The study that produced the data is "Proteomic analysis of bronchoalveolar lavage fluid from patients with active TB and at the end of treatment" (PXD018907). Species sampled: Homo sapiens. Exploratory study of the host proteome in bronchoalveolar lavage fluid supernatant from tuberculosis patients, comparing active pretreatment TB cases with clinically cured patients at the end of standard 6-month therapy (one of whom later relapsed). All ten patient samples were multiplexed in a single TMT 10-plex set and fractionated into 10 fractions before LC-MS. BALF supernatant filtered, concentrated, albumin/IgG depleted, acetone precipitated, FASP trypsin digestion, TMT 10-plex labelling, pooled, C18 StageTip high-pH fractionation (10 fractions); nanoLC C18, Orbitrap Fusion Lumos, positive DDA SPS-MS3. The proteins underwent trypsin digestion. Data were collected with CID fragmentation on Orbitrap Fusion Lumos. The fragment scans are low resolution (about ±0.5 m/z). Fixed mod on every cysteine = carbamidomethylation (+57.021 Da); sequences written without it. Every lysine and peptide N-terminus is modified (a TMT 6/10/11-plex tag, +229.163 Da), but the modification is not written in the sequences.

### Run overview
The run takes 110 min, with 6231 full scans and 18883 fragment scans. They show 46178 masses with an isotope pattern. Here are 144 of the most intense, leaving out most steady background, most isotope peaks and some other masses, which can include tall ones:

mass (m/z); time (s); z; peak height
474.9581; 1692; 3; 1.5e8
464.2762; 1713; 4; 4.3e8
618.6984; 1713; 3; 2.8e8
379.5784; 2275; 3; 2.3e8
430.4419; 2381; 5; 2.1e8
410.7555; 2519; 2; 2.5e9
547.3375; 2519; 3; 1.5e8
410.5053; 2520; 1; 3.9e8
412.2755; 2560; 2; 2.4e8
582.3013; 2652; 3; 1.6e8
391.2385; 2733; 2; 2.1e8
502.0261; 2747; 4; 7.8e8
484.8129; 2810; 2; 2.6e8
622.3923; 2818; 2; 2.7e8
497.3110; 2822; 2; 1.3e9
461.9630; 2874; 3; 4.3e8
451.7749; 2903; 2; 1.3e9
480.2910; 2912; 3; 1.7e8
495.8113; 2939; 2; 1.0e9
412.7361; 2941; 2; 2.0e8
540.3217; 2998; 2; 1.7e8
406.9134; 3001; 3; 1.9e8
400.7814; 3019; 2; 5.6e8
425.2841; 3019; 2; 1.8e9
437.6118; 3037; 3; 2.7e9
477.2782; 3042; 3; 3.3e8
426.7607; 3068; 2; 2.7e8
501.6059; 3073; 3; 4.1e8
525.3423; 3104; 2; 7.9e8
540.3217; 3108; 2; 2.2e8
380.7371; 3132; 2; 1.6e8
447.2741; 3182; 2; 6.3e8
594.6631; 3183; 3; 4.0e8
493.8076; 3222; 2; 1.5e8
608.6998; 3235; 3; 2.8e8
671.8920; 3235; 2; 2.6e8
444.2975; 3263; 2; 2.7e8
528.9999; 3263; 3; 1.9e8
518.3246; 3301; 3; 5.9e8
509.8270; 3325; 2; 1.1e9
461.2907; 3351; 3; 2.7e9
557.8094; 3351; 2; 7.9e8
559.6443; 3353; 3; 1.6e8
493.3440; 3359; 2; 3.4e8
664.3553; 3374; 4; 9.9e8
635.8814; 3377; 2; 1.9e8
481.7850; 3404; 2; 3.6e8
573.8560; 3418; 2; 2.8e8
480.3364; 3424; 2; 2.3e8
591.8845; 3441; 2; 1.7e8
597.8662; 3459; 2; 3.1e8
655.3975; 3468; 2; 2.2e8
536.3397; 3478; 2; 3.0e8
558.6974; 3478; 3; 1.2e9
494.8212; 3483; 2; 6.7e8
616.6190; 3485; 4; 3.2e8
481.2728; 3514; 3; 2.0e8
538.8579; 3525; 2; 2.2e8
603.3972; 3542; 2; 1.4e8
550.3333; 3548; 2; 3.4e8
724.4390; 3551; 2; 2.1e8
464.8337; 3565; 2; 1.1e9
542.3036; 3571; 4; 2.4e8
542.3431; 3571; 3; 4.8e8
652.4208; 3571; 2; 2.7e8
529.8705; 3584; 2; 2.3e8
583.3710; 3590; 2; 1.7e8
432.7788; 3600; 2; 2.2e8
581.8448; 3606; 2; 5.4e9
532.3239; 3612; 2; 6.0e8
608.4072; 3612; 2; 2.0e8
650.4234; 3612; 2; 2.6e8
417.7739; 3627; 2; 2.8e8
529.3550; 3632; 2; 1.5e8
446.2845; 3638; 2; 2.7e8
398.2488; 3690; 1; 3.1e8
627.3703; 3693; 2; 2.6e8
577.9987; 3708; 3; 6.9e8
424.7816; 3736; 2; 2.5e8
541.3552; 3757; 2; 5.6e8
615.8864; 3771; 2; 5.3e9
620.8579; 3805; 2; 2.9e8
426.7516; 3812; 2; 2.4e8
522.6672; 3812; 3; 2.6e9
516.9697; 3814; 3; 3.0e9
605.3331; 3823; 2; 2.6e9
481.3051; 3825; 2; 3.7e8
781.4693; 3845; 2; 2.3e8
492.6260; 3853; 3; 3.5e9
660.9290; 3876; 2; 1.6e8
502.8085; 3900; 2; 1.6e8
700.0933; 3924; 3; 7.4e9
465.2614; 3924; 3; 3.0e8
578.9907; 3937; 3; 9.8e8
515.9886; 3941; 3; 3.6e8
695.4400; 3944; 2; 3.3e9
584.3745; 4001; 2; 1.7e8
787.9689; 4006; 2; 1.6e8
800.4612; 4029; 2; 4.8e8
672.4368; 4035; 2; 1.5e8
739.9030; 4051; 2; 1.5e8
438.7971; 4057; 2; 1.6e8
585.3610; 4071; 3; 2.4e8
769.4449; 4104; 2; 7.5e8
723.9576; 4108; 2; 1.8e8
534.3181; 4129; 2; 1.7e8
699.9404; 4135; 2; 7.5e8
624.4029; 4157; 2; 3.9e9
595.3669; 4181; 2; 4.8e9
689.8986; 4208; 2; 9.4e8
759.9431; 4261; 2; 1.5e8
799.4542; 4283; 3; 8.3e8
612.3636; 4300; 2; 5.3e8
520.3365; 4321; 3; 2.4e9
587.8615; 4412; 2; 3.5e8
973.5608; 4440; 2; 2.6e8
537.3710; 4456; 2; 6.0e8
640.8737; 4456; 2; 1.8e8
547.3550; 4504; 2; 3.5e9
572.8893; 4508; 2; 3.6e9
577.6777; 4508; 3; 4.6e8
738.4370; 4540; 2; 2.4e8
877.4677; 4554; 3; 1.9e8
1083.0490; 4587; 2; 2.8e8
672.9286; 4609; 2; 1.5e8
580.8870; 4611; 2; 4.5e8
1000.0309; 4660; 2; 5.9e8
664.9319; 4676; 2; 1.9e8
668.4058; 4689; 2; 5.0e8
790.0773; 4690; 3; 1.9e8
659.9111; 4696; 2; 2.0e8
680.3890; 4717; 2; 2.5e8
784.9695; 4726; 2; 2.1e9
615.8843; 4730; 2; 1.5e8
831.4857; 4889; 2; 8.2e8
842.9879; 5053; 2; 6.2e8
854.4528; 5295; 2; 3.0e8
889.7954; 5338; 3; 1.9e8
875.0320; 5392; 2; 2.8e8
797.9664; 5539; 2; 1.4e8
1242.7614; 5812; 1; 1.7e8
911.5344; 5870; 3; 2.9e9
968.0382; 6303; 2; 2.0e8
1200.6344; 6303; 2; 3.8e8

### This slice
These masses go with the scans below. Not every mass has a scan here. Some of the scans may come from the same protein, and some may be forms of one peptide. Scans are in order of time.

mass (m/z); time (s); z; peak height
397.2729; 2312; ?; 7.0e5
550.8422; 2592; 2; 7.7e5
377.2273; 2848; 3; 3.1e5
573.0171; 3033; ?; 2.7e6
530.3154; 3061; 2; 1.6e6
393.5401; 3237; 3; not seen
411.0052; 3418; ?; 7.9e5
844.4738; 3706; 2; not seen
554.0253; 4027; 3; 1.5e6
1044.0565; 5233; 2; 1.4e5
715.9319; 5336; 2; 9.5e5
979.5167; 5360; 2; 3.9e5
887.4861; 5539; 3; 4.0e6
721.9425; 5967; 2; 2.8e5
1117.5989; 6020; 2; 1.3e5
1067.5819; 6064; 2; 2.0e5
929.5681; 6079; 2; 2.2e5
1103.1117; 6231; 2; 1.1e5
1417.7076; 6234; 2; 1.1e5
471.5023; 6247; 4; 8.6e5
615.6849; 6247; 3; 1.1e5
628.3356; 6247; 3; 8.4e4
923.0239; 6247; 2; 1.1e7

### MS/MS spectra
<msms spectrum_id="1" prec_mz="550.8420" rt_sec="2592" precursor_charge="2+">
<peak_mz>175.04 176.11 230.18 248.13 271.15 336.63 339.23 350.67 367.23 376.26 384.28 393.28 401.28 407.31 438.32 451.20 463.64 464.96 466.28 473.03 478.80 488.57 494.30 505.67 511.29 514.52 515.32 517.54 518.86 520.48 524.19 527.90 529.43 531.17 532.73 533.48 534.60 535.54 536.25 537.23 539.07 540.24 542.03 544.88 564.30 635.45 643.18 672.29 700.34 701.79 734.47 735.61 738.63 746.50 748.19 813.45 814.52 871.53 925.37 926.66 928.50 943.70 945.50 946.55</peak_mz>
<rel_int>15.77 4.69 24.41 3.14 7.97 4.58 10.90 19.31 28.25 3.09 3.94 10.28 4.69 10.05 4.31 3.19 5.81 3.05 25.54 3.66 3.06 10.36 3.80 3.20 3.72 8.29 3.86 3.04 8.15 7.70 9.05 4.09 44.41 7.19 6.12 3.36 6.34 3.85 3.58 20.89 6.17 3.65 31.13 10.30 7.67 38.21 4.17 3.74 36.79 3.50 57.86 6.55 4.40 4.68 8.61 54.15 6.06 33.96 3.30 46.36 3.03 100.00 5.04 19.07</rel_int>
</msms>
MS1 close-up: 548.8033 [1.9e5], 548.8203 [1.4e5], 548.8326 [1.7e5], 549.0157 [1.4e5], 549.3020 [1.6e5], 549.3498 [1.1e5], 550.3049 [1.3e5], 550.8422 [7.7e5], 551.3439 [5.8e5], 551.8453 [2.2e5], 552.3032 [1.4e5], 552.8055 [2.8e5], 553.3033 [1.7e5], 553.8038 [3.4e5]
ID: HVAYIIR
Estimated confidence: firm
Fragment assignments:
| m/z | ion |
|---|---|
| 175.04 | y1 |
| 401.28 | y3 |
| 564.30 | y4 |
| 635.45 | y5 |
| 734.47 | y6 |
| 367.23 | b1 |
| 466.28 | b2 |
| 537.23 | b3 |
| 700.34 | b4 |
| 350.67 | b4^2 |
| 813.45 | b5 |
| 407.31 | b5^2 |
| 926.66 | b6 |
| 271.15 | y2-NH3 |
| 384.28 | y3-NH3 |
| 339.23 | a1 |
| 438.32 | a2 |
| 542.03 | precursor-H2O^2 |
| 735.61 | y6+i |
| 814.52 | b5+i |

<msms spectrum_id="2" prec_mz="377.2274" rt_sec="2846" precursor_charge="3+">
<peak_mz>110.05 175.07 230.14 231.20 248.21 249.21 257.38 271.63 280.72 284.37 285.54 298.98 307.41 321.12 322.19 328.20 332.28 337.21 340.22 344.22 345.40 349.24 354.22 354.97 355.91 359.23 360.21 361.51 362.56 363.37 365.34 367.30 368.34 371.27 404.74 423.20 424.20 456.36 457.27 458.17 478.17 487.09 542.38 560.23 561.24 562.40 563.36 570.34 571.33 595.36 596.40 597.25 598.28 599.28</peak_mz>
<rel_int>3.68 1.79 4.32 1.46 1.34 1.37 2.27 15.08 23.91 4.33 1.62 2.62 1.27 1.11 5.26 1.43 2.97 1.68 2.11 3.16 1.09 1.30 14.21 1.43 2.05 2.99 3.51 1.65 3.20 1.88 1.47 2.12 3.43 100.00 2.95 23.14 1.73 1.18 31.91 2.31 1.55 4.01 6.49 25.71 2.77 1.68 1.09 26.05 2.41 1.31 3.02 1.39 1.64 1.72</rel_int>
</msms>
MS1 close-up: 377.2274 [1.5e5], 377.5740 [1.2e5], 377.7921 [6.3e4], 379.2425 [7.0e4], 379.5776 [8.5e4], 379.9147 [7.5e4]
ID: NLIHTFR
Estimated confidence: firm
Fragment assignments:
| m/z | ion |
|---|---|
| 322.19 | y2 |
| 423.20 | y3 |
| 560.23 | y4 |
| 280.72 | y4^2 |
| 344.22 | b1 |
| 457.27 | b2 |
| 570.34 | b3 |
| 354.22 | b4^2 |
| 404.74 | b5^2 |
| 271.63 | y4-H2O^2 |
| 542.38 | a3 |
| 371.27 | precursor-H2O^3 |
| 110.05 | imm(H) |
| 424.20 | y3+i |
| 458.17 | b2+i |
| 561.24 | y4+i |
| 571.33 | b3+i |

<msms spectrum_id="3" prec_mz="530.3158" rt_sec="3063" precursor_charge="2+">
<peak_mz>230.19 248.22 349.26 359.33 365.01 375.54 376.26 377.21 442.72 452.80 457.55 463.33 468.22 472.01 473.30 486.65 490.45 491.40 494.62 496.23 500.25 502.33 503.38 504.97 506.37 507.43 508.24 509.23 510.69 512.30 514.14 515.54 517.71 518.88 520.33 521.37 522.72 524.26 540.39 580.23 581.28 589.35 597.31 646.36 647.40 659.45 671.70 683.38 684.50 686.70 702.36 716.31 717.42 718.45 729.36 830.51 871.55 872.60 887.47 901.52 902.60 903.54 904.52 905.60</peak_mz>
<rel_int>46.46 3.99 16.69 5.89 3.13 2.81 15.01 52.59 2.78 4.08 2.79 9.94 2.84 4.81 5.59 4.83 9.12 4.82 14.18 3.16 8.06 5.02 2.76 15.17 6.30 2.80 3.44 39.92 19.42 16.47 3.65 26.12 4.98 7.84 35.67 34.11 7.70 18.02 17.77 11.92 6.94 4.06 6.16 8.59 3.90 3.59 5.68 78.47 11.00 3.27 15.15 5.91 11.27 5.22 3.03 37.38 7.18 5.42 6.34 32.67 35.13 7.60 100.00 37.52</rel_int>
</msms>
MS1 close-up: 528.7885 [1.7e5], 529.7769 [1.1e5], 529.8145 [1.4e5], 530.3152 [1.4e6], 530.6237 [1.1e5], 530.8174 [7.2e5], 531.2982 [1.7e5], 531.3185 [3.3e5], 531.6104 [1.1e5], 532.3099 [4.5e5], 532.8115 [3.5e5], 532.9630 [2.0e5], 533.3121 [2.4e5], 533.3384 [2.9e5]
ID: no confident match

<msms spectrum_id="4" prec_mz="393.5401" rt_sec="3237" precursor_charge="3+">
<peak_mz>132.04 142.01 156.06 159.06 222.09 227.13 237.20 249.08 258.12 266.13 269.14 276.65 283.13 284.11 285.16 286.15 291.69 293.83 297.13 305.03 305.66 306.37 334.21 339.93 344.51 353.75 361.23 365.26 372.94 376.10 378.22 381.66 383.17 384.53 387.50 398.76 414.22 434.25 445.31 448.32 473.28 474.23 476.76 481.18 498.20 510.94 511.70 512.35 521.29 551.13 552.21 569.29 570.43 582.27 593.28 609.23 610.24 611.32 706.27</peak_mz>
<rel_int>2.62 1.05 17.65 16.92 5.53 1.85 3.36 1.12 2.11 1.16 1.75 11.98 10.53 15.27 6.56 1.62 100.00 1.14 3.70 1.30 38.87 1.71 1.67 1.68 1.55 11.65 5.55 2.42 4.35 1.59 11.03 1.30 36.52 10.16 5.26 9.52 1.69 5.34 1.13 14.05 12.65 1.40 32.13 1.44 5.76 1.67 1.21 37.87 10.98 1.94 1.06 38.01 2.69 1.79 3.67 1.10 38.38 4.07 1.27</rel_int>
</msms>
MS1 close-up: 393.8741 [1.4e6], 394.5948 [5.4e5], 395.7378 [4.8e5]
ID: GWHWVGAH
Estimated confidence: firm
Fragment assignments:
| m/z | ion |
|---|---|
| 156.06 | y1 |
| 284.11 | y3 |
| 383.17 | y4 |
| 569.29 | y5 |
| 353.75 | y6^2 |
| 473.28 | b2 |
| 610.24 | b3 |
| 305.66 | b3^2 |
| 398.76 | b4^2 |
| 448.32 | b5^2 |
| 476.76 | b6^2 |
| 512.35 | b7^2 |
| 387.50 | precursor-H2O^3 |
| 159.06 | imm(W) |
| 474.23 | b2+i |
| 570.43 | y5+i |
| 611.32 | b3+i |

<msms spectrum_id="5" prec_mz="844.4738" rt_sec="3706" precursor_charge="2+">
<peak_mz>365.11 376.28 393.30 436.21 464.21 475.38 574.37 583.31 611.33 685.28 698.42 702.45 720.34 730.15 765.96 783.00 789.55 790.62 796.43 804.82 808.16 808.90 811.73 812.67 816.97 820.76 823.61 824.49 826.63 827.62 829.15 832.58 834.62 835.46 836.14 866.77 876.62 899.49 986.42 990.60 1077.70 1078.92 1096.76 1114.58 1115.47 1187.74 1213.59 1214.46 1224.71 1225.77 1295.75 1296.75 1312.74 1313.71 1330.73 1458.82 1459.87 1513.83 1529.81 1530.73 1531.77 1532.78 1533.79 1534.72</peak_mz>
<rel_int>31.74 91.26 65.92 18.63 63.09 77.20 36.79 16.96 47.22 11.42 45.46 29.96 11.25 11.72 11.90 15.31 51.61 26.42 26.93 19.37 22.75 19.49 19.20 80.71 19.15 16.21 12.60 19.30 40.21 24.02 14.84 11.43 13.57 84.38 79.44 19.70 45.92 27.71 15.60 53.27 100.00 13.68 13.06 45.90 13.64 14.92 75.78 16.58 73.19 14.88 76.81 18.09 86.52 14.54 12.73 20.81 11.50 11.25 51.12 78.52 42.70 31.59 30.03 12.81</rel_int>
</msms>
ID: YAFSNSSQVVK
Estimated confidence: firm
Fragment assignments:
| m/z | ion |
|---|---|
| 376.28 | y1 |
| 475.38 | y2 |
| 574.37 | y3 |
| 702.45 | y4 |
| 789.55 | y5 |
| 876.62 | y6 |
| 990.60 | y7 |
| 1077.70 | y8 |
| 1224.71 | y9 |
| 1295.75 | y10 |
| 393.30 | b1 |
| 464.21 | b2 |
| 611.33 | b3 |
| 698.42 | b4 |
| 899.49 | b6 |
| 986.42 | b7 |
| 1114.58 | b8 |
| 1213.59 | b9 |
| 1312.74 | b10 |
| 436.21 | a2 |
| 583.31 | a3 |
| 835.46 | precursor-H2O^2 |
| 790.62 | y5+i |
| 1115.47 | b8+i |
| 1214.46 | b9+i |
| 1225.77 | y9+i |
| 1296.75 | y10+i |
| 1313.71 | b10+i |

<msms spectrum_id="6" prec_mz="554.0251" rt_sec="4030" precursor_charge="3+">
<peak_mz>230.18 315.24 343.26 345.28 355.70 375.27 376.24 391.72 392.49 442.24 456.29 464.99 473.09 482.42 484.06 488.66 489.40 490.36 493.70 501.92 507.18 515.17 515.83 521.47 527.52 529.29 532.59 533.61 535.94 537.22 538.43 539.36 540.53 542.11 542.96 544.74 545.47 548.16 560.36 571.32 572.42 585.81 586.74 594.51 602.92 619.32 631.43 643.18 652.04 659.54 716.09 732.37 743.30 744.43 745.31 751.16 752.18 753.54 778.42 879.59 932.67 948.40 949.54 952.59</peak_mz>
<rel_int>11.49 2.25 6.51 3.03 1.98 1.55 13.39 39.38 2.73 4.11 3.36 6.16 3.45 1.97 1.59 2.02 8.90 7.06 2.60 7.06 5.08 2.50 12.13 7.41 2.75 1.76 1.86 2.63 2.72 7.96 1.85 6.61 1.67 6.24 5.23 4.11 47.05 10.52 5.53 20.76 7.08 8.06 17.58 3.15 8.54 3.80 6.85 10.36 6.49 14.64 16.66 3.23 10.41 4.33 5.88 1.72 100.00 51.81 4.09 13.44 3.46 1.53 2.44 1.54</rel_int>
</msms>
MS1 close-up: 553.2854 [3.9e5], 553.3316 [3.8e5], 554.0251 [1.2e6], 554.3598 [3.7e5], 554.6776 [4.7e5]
ID: IIDKENLK
Estimated confidence: firm
Fragment assignments:
| m/z | ion |
|---|---|
| 376.24 | y1 |
| 489.40 | y2 |
| 732.37 | y4 |
| 545.47 | y5^2 |
| 602.92 | y6^2 |
| 659.54 | y7^2 |
| 343.26 | b1 |
| 456.29 | b2 |
| 571.32 | b3 |
| 464.99 | b4^2 |
| 586.74 | b6^2 |
| 643.18 | b7^2 |
| 315.24 | a1 |
| 548.16 | precursor-H2O^3 |
| 572.42 | b3+i |

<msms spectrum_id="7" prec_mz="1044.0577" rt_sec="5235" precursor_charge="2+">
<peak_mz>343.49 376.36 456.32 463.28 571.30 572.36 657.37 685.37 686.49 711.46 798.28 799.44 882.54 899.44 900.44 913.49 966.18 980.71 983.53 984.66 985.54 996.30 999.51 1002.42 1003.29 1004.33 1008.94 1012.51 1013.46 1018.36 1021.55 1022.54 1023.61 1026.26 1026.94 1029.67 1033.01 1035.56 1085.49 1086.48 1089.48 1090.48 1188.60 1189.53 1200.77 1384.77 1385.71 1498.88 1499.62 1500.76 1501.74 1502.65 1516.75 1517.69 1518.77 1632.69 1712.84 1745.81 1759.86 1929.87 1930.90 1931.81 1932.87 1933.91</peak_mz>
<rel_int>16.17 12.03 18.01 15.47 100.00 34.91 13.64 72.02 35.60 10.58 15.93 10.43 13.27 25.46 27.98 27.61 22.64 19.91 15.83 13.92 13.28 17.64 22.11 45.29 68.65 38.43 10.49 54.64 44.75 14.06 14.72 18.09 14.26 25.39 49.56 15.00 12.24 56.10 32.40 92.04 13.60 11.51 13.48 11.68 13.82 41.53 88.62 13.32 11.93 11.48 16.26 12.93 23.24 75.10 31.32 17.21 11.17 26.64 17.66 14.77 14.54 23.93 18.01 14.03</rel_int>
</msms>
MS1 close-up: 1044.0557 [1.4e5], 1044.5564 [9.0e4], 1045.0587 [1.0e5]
ID: LLDNW(ox)DSVTSTFSK
Estimated confidence: fair
Fragment assignments:
| m/z | ion |
|---|---|
| 376.36 | y1 |
| 463.28 | y2 |
| 711.46 | y4 |
| 798.28 | y5 |
| 899.44 | y6 |
| 1085.49 | y8 |
| 1516.75 | y11 |
| 456.32 | b2 |
| 571.30 | b3 |
| 685.37 | b4 |
| 1002.42 | b6 |
| 1089.48 | b7 |
| 1188.60 | b8 |
| 1499.62 | y11-NH3 |
| 657.37 | a4 |
| 572.36 | b3+i |
| 686.49 | b4+i |
| 799.44 | y5+i |
| 1090.48 | b7+i |
| 1189.53 | b8+i |
| 1500.76 | y11-NH3+i |

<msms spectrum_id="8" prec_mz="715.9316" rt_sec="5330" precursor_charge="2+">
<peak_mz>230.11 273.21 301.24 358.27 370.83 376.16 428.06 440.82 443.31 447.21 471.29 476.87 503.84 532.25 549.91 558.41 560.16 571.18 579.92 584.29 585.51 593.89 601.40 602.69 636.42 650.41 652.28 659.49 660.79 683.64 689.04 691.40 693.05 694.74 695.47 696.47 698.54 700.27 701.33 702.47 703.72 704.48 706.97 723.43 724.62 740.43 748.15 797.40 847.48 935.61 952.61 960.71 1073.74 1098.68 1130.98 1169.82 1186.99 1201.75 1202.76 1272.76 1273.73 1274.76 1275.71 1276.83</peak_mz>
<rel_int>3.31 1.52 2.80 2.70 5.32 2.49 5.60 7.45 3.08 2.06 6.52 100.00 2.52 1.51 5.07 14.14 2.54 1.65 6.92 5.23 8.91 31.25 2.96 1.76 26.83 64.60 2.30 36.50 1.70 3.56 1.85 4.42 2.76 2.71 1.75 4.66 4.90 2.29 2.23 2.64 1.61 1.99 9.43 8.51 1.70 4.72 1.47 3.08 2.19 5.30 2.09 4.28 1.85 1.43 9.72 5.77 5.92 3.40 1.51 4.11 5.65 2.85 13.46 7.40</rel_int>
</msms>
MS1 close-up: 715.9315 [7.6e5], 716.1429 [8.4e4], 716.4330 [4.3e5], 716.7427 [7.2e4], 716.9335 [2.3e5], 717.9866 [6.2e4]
ID: AGLLRPDYALL
Estimated confidence: firm
Fragment assignments:
| m/z | ion |
|---|---|
| 691.40 | y6 |
| 847.48 | y7 |
| 960.71 | y8 |
| 301.24 | b1 |
| 358.27 | b2 |
| 471.29 | b3 |
| 584.29 | b4 |
| 740.43 | b5 |
| 952.61 | b7 |
| 476.87 | b7^2 |
| 558.41 | b8^2 |
| 650.41 | b10^2 |
| 723.43 | b5-NH3 |
| 935.61 | b7-NH3 |
| 273.21 | a1 |
| 443.31 | a3 |
| 593.89 | b9^2 or y5 |
| 706.97 | precursor-H2O^2 |
| 724.62 | b5-NH3+i |

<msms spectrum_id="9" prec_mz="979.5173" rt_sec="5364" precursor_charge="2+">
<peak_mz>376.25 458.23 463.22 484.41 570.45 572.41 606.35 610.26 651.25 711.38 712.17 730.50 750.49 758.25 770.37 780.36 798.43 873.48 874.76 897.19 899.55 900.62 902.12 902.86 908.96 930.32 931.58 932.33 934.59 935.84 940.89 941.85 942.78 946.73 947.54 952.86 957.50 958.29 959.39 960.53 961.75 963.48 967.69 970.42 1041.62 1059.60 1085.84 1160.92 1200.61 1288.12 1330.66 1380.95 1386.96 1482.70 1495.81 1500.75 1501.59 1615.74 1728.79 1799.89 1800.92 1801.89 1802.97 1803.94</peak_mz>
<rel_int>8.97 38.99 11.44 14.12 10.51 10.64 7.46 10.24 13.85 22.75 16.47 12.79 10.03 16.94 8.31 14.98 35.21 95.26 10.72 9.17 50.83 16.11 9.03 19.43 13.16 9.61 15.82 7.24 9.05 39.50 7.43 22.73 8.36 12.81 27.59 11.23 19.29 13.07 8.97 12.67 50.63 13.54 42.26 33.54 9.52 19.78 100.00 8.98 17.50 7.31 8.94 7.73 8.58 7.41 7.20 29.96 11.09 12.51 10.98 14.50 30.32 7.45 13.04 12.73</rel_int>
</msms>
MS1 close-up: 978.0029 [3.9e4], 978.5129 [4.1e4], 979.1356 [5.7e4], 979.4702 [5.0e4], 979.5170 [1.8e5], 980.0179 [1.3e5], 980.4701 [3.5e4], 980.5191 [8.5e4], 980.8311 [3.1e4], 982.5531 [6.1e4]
ID: LDNWDSVTSTFSK
Estimated confidence: firm
Fragment assignments:
| m/z | ion |
|---|---|
| 376.25 | y1 |
| 463.22 | y2 |
| 610.26 | y3 |
| 711.38 | y4 |
| 798.43 | y5 |
| 899.55 | y6 |
| 1085.84 | y8 |
| 1200.61 | y9 |
| 1500.75 | y11 |
| 1615.74 | y12 |
| 458.23 | b2 |
| 572.41 | b3 |
| 758.25 | b4 |
| 873.48 | b5 |
| 960.53 | b6 |
| 1059.60 | b7 |
| 1495.81 | b11 |
| 780.36 | y5-H2O |
| 1482.70 | y11-H2O |
| 1330.66 | b10-H2O |
| 970.42 | precursor-H2O^2 |
| 900.62 | y6+i |
| 1501.59 | y11+i |

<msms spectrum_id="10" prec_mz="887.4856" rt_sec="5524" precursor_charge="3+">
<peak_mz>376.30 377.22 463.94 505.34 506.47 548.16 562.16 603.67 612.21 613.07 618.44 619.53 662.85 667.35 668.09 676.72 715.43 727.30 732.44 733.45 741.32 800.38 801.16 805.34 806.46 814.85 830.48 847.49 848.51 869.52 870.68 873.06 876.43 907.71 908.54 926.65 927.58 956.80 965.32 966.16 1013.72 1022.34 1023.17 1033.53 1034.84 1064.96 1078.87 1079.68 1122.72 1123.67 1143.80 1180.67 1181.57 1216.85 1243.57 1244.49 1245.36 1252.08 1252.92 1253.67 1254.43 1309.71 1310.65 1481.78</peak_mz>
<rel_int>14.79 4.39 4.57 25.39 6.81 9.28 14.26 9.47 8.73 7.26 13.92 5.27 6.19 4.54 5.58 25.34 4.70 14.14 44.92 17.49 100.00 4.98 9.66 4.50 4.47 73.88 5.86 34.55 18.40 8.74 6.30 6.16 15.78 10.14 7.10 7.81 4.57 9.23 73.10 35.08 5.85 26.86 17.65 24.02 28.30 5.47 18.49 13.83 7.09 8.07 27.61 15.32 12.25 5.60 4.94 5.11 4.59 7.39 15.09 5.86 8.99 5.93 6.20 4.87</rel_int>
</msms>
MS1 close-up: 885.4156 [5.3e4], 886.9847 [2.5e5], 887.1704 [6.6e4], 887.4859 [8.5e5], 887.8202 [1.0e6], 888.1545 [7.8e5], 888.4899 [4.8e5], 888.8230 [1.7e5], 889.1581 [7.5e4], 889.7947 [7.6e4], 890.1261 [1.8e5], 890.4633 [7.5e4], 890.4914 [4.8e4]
ID: LREQLGPVTQEFWDNLEK
Estimated confidence: firm
Fragment assignments:
| m/z | ion |
|---|---|
| 376.30 | y1 |
| 505.34 | y2 |
| 618.44 | y3 |
| 732.44 | y4 |
| 847.49 | y5 |
| 1033.53 | y6 |
| 1180.67 | y7 |
| 1309.71 | y8 |
| 869.52 | b5 |
| 926.65 | b6 |
| 463.94 | b6^2 |
| 1122.72 | b8 |
| 562.16 | b8^2 |
| 612.21 | b9^2 |
| 676.72 | b10^2 |
| 741.32 | b11^2 |
| 814.85 | b12^2 |
| 907.71 | b13^2 |
| 965.32 | b14^2 |
| 1022.34 | b15^2 |
| 1078.87 | b16^2 |
| 715.43 | y4-NH3 |
| 830.48 | y5-NH3 |
| 603.67 | b9-H2O^2 |
| 377.22 | y1+i |
| 506.47 | y2+i |
| 619.53 | y3+i |
| 733.45 | y4+i |
| 848.51 | y5+i |
| 870.68 | b5+i |
| 927.58 | b6+i |
| 1181.57 | y7+i |

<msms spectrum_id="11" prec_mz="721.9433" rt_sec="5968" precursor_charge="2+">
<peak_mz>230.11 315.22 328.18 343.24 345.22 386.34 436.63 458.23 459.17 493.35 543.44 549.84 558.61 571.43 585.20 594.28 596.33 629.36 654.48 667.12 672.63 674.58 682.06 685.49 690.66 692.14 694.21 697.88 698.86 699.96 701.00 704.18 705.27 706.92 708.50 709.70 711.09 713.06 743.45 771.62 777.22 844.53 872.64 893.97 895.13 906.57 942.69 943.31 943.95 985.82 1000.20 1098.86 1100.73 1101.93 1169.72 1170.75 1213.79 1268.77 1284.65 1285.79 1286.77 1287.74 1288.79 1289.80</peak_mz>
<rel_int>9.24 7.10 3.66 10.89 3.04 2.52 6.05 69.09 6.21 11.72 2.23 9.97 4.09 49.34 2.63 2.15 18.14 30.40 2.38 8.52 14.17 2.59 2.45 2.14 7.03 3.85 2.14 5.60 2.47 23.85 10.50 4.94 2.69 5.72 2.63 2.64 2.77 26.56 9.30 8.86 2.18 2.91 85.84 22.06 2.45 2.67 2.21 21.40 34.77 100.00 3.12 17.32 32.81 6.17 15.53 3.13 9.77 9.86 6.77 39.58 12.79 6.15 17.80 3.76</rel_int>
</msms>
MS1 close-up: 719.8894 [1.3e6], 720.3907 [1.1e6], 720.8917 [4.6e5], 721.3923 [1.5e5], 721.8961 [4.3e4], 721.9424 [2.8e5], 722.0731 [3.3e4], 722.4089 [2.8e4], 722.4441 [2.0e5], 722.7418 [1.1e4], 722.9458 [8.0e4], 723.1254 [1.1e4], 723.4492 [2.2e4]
ID: LDITAEILAVR
Estimated confidence: firm
Fragment assignments:
| m/z | ion |
|---|---|
| 345.22 | y3 |
| 771.62 | y7 |
| 386.34 | y7^2 |
| 872.64 | y8 |
| 985.82 | y9 |
| 493.35 | y9^2 |
| 1100.73 | y10 |
| 343.24 | b1 |
| 672.63 | b4 |
| 743.45 | b5 |
| 1098.86 | b8 |
| 1169.72 | b9 |
| 1268.77 | b10 |
| 328.18 | y3-NH3 |
| 654.48 | b4-H2O |
| 315.22 | a1 |
| 543.44 | a3 |
| 844.53 | a6 |
| 458.23 | b2 or y4 |
| 571.43 | y5 or b3 |
| 713.06 | precursor-H2O^2 |
| 1170.75 | b9+i |

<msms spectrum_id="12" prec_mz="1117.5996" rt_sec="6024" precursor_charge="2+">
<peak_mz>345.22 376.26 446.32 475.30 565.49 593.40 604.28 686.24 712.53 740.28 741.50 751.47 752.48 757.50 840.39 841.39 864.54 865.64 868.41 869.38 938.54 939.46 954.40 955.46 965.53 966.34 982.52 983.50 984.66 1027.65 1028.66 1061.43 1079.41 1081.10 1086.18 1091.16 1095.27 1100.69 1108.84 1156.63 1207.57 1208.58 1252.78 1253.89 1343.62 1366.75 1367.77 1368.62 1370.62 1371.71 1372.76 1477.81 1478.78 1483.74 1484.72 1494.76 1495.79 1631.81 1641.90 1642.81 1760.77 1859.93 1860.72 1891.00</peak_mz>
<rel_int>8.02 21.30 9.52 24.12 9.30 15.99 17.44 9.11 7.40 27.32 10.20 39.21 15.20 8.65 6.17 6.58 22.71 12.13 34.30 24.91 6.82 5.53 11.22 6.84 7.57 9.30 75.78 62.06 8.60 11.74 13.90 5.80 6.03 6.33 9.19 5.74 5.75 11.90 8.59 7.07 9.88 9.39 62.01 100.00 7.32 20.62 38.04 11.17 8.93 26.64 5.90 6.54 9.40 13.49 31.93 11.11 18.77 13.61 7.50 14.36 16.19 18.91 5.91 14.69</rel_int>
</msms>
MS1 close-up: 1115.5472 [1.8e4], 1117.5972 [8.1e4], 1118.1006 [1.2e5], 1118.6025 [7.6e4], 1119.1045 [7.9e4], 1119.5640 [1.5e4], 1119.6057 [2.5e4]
ID: DTFFQNPQYIFEVK
Estimated confidence: firm
Fragment assignments:
| m/z | ion |
|---|---|
| 376.26 | y1 |
| 475.30 | y2 |
| 604.28 | y3 |
| 751.47 | y4 |
| 864.54 | y5 |
| 1027.65 | y6 |
| 1252.78 | y8 |
| 1366.75 | y9 |
| 1494.76 | y10 |
| 1641.90 | y11 |
| 345.22 | b1 |
| 446.32 | b2 |
| 593.40 | b3 |
| 740.28 | b4 |
| 868.41 | b5 |
| 982.52 | b6 |
| 1079.41 | b7 |
| 1207.57 | b8 |
| 1370.62 | b9 |
| 1483.74 | b10 |
| 1477.81 | y10-NH3 |
| 965.53 | b6-NH3 |
| 1061.43 | b7-H2O |
| 712.53 | a4 |
| 840.39 | a5 |
| 954.40 | a6 |
| 1108.84 | precursor-H2O^2 |
| 752.48 | y4+i |
| 865.64 | y5+i |
| 1208.58 | b8+i |

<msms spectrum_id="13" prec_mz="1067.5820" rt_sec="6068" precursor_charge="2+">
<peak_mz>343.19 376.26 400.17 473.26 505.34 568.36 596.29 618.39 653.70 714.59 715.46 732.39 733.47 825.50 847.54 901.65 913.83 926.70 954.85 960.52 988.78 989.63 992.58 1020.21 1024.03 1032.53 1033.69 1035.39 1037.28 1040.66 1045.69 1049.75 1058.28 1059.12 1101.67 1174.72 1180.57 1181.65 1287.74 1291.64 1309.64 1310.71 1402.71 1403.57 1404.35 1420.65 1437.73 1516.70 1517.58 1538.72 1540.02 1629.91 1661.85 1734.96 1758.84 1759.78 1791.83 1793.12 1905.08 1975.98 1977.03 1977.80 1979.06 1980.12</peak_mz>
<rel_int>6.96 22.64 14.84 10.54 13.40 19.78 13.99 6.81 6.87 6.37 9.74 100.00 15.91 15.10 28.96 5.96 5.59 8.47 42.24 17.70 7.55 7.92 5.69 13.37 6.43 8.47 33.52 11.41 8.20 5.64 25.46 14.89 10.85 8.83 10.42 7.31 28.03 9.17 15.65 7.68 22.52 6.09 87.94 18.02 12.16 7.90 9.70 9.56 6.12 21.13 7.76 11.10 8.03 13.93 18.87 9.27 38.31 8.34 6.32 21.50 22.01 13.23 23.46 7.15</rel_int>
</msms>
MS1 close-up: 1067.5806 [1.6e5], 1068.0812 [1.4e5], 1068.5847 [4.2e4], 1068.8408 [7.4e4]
Against scan 10, this peptide measures about 526.29 Da lighter. The peaks in common include scan 10's y1, y2, y3, y4, y5, y6, y7 and y8. Shifted by that mass: scan 10's b5 to 343.19 (b1 here), b6 to 400.17 (b2 here), b8 to 596.29 (b4 here).
ID: LGPVTQEFWDNLEK
Estimated confidence: firm
Fragment assignments:
| m/z | ion |
|---|---|
| 376.26 | y1 |
| 505.34 | y2 |
| 618.39 | y3 |
| 732.39 | y4 |
| 847.54 | y5 |
| 1033.69 | y6 |
| 1180.57 | y7 |
| 1309.64 | y8 |
| 1437.73 | y9 |
| 1538.72 | y10 |
| 1734.96 | y12 |
| 1791.83 | y13 |
| 343.19 | b1 |
| 400.17 | b2 |
| 596.29 | b4 |
| 825.50 | b6 |
| 954.85 | b7 |
| 1101.67 | b8 |
| 1287.74 | b9 |
| 1402.71 | b10 |
| 1516.70 | b11 |
| 1629.91 | b12 |
| 1758.84 | b13 |
| 714.59 | y4-H2O |
| 715.46 | y4-NH3 |
| 1291.64 | y8-H2O |
| 1420.65 | y9-NH3 |
| 568.36 | a4 |
| 733.47 | y4+i |
| 1181.65 | y7+i |
| 1310.71 | y8+i |
| 1403.57 | b10+i |
| 1517.58 | b11+i |
| 1759.78 | b13+i |

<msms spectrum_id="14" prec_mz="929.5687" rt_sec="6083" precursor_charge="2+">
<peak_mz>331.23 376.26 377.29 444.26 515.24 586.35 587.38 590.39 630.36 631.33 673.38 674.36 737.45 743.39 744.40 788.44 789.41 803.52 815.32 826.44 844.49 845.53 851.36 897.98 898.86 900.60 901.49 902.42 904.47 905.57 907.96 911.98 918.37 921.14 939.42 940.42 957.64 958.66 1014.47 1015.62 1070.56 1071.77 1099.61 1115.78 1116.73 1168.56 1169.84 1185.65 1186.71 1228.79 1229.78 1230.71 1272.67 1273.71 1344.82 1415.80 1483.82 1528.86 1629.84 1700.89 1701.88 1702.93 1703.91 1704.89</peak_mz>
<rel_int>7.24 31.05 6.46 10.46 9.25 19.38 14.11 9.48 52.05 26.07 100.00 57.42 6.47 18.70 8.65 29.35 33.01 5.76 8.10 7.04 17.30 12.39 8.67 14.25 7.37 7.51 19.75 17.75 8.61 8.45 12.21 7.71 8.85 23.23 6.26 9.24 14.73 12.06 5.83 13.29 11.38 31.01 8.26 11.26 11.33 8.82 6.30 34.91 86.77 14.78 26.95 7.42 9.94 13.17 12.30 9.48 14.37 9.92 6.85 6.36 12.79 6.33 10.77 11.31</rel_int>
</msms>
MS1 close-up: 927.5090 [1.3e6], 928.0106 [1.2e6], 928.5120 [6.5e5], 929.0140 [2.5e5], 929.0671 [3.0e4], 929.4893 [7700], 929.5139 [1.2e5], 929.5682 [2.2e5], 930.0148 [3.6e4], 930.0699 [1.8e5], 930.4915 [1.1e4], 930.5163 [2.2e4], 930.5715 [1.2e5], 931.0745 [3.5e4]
ID: TLADLTLLDSPIK
Estimated confidence: firm
Fragment assignments:
| m/z | ion |
|---|---|
| 376.26 | y1 |
| 586.35 | y3 |
| 673.38 | y4 |
| 788.44 | y5 |
| 901.49 | y6 |
| 1014.47 | y7 |
| 1115.78 | y8 |
| 1228.79 | y9 |
| 331.23 | b1 |
| 444.26 | b2 |
| 515.24 | b3 |
| 630.36 | b4 |
| 743.39 | b5 |
| 844.49 | b6 |
| 957.64 | b7 |
| 1070.56 | b8 |
| 1185.65 | b9 |
| 1272.67 | b10 |
| 826.44 | b6-H2O |
| 939.42 | b7-H2O |
| 377.29 | y1+i |
| 631.33 | b4+i |
| 674.36 | y4+i |
| 744.40 | b5+i |

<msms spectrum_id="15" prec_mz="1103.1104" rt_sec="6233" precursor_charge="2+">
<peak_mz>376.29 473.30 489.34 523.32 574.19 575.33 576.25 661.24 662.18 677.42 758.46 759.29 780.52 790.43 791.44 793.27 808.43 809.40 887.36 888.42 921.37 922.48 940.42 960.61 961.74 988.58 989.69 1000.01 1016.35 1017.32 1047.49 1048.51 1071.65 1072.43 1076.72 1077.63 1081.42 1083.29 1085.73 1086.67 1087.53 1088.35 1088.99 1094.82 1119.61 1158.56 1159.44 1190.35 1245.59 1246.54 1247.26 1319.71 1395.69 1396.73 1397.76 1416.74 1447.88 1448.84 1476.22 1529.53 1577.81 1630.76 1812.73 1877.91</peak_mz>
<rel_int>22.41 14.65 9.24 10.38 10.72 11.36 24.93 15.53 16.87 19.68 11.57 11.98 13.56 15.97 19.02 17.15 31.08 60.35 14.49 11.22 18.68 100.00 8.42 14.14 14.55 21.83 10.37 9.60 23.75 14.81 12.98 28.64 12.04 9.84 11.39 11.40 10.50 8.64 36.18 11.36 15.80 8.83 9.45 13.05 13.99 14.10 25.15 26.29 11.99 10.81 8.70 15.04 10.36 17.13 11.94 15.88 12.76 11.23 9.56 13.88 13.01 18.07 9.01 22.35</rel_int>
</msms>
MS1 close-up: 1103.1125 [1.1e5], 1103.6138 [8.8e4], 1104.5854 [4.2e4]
ID: VNWEEEAASGLLTSLK
Estimated confidence: firm
Fragment assignments:
| m/z | ion |
|---|---|
| 376.29 | y1 |
| 489.34 | y2 |
| 576.25 | y3 |
| 677.42 | y4 |
| 790.43 | y5 |
| 960.61 | y7 |
| 1047.49 | y8 |
| 1447.88 | y12 |
| 758.46 | b4 |
| 887.36 | b5 |
| 1016.35 | b6 |
| 1087.53 | b7 |
| 1158.56 | b8 |
| 1245.59 | b9 |
| 1812.73 | b15-NH3 |
| 988.58 | a6 |
| 1017.32 | b6+i |
| 1088.35 | b7+i |
| 1246.54 | b9+i |
| 1448.84 | y12+i |

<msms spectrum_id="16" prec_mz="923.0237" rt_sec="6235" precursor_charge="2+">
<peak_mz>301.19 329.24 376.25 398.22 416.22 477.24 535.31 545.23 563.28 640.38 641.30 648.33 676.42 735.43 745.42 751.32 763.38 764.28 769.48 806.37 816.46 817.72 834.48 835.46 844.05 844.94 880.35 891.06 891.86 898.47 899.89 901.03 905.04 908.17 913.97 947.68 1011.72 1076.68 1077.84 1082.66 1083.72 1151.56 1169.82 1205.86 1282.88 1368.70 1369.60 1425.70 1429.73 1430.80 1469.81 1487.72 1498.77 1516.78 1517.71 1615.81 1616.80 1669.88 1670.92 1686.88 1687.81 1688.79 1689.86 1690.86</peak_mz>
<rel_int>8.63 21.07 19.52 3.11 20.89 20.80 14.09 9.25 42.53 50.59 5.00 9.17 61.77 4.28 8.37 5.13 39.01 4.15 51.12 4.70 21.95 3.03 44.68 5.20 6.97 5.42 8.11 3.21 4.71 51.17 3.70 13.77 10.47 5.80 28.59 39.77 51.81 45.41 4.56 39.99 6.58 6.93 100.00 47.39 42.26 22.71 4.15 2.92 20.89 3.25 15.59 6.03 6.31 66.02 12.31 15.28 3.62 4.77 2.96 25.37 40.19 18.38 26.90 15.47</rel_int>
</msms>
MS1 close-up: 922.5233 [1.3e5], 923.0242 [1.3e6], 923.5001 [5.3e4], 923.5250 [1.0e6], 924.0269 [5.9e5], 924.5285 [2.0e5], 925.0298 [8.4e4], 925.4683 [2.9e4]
ID: VSFLSALEEYTK
Estimated confidence: firm
Fragment assignments:
| m/z | ion |
|---|---|
| 376.25 | y1 |
| 477.24 | y2 |
| 640.38 | y3 |
| 769.48 | y4 |
| 898.47 | y5 |
| 1011.72 | y6 |
| 1082.66 | y7 |
| 1169.82 | y8 |
| 1282.88 | y9 |
| 1429.73 | y10 |
| 1516.78 | y11 |
| 329.24 | b1 |
| 416.22 | b2 |
| 563.28 | b3 |
| 676.42 | b4 |
| 763.38 | b5 |
| 834.48 | b6 |
| 947.68 | b7 |
| 1076.68 | b8 |
| 1205.86 | b9 |
| 1368.70 | b10 |
| 1469.81 | b11 |
| 751.32 | y4-H2O |
| 880.35 | y5-H2O |
| 1151.56 | y8-H2O |
| 1498.77 | y11-H2O |
| 398.22 | b2-H2O |
| 545.23 | b3-H2O |
| 745.42 | b5-H2O |
| 816.46 | b6-H2O |
| 301.19 | a1 |
| 535.31 | a3 |
| 648.33 | a4 |
| 735.43 | a5 |
| 806.37 | a6 |
| 913.97 | precursor-H2O^2 |
| 641.30 | y3+i |
| 764.28 | b5+i |
| 835.46 | b6+i |
| 1077.84 | b8+i |
| 1083.72 | y7+i |
| 1369.60 | b10+i |
| 1430.80 | y10+i |
| 1517.71 | y11+i |

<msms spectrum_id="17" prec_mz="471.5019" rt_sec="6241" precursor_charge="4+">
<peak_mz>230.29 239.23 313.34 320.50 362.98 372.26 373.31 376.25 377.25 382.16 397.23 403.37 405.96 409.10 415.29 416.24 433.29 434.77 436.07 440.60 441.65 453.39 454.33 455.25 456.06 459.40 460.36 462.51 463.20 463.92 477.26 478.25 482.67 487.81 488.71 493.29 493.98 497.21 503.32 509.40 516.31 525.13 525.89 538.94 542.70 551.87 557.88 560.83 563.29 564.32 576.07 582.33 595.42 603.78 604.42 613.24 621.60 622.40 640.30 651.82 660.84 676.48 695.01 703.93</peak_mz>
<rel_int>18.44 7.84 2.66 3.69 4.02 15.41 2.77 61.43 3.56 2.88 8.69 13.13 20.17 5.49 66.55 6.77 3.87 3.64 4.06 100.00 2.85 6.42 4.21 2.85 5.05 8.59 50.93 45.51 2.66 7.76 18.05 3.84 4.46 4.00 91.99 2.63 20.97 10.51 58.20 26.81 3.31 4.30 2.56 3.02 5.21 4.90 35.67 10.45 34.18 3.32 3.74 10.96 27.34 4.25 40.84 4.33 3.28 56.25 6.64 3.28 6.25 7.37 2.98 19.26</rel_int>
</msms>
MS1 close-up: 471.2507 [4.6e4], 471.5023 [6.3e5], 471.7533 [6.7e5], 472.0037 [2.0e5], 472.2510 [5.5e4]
Against scan 16, the neutral mass is about 37.95 Da heavier. Recurring here: that scan's b3, b4, y1, y2 and y3.
ID: VSFLSALEEYTK + a calcium ion in place of two protons (+37.947 Da) (site open)
Estimated confidence: good
Fragment assignments:
| m/z | ion |
|---|---|
| 376.25 | y1 |
| 477.26 | y2 |
| 640.30 | y3 |
| 560.83 | y7^2 |
| 604.42 | y8^2 |
| 563.29 | b3 |
| 676.48 | b4 |
| 557.88 | b8^2 |
| 622.40 | b9^2 |
| 703.93 | b10^2 |
| 595.42 | y8-H2O^2 |
| 377.25 | y1+i |
| 478.25 | y2+i |
| 564.32 | b3+i |

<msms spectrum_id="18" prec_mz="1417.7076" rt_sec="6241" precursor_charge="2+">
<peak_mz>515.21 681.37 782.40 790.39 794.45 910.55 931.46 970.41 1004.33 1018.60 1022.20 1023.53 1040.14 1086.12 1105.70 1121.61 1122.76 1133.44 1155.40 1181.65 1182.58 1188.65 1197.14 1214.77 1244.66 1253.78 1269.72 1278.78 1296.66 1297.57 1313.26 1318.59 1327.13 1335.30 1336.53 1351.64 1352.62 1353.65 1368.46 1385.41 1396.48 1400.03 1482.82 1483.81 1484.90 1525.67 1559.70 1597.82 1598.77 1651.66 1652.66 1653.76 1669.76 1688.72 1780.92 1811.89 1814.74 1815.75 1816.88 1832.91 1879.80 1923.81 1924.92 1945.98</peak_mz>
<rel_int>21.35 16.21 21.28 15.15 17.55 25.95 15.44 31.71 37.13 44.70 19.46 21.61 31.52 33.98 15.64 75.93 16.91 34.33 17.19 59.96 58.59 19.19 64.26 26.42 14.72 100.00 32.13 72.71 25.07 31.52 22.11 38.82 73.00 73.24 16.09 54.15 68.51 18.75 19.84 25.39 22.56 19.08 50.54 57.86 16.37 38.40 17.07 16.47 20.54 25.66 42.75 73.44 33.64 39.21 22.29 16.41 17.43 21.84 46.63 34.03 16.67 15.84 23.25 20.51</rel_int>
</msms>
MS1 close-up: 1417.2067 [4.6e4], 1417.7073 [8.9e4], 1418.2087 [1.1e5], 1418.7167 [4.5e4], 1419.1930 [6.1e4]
ID: WVSTSVESMDWDSAIQTGFTK via the M+1 peak
Estimated confidence: firm
Fragment assignments:
| m/z | ion |
|---|---|
| 681.37 | y4 |
| 782.40 | y5 |
| 910.55 | y6 |
| 1023.53 | y7 |
| 1181.65 | y9 |
| 1296.66 | y10 |
| 1482.82 | y11 |
| 1597.82 | y12 |
| 1815.75 | y14 |
| 515.21 | b2 |
| 790.39 | b5 |
| 1018.60 | b7 |
| 1105.70 | b8 |
| 1351.64 | b10 |
| 1652.66 | b12 |
| 1923.81 | b15 |
| 1483.81 | y11+i |
| 1924.92 | b15+i |

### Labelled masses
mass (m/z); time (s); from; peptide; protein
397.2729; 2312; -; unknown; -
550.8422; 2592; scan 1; HVAYIIR; LCN1 (or a close relative)
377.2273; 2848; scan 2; NLIHTFR; ARPC2
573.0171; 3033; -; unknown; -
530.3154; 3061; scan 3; unknown; -
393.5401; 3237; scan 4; GWHWVGAH; PGLYRP2
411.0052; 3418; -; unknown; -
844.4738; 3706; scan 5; YAFSNSSQVVK; ALDH3B1
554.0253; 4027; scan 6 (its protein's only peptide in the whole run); IIDKENLK; EFCAB5 (rests on one peptide)
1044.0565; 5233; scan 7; LLDNW(ox)DSVTSTFSK (uncertain); APOA1, if the peptide is right
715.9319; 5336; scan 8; AGLLRPDYALL; PGLYRP2
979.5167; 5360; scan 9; LDNWDSVTSTFSK; APOA1
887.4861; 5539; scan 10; LREQLGPVTQEFWDNLEK; APOA1
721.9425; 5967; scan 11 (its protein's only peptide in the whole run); LDITAEILAVR; BPIFA1 (rests on one peptide)
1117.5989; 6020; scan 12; DTFFQNPQYIFEVK; CAPN5
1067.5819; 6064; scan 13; LGPVTQEFWDNLEK; APOA1
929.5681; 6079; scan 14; TLADLTLLDSPIK; APOB
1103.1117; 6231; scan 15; VNWEEEAASGLLTSLK; APOB
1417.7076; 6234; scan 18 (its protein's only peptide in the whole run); WVSTSVESMDWDSAIQTGFTK via the M+1 peak; HEBP2 (rests on one peptide)
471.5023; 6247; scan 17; VSFLSALEEYTK and a calcium ion in place of two protons (+37.947 Da), position not fixed by the fragments; APOA1
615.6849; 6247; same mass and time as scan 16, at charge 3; VSFLSALEEYTK; APOA1
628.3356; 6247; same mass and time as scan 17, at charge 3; VSFLSALEEYTK plus a calcium ion in place of two protons (+37.947 Da), site not determined; APOA1
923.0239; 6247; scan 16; VSFLSALEEYTK; APOA1

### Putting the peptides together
- Scans 4 and 8: 2 peptides of N-acetylmuramoyl-L-alanine amidase (PGLYRP2, Q96PD5). These scans cover residues 462-469 and 510-520 of its 576 residues.
- Scans 9, 10, 13, 16 and 17: 4 peptides of Apolipoprotein A-I (APOA1, P02647). These scans cover residues 71-101 and 251-262 of its 267 residues. Scan 7 may belong here too.
- Scans 14 and 15: 2 peptides of Apolipoprotein B-100 (APOB, P04114). These scans cover residues 2013-2025 and 4056-4071 of its 4563 residues.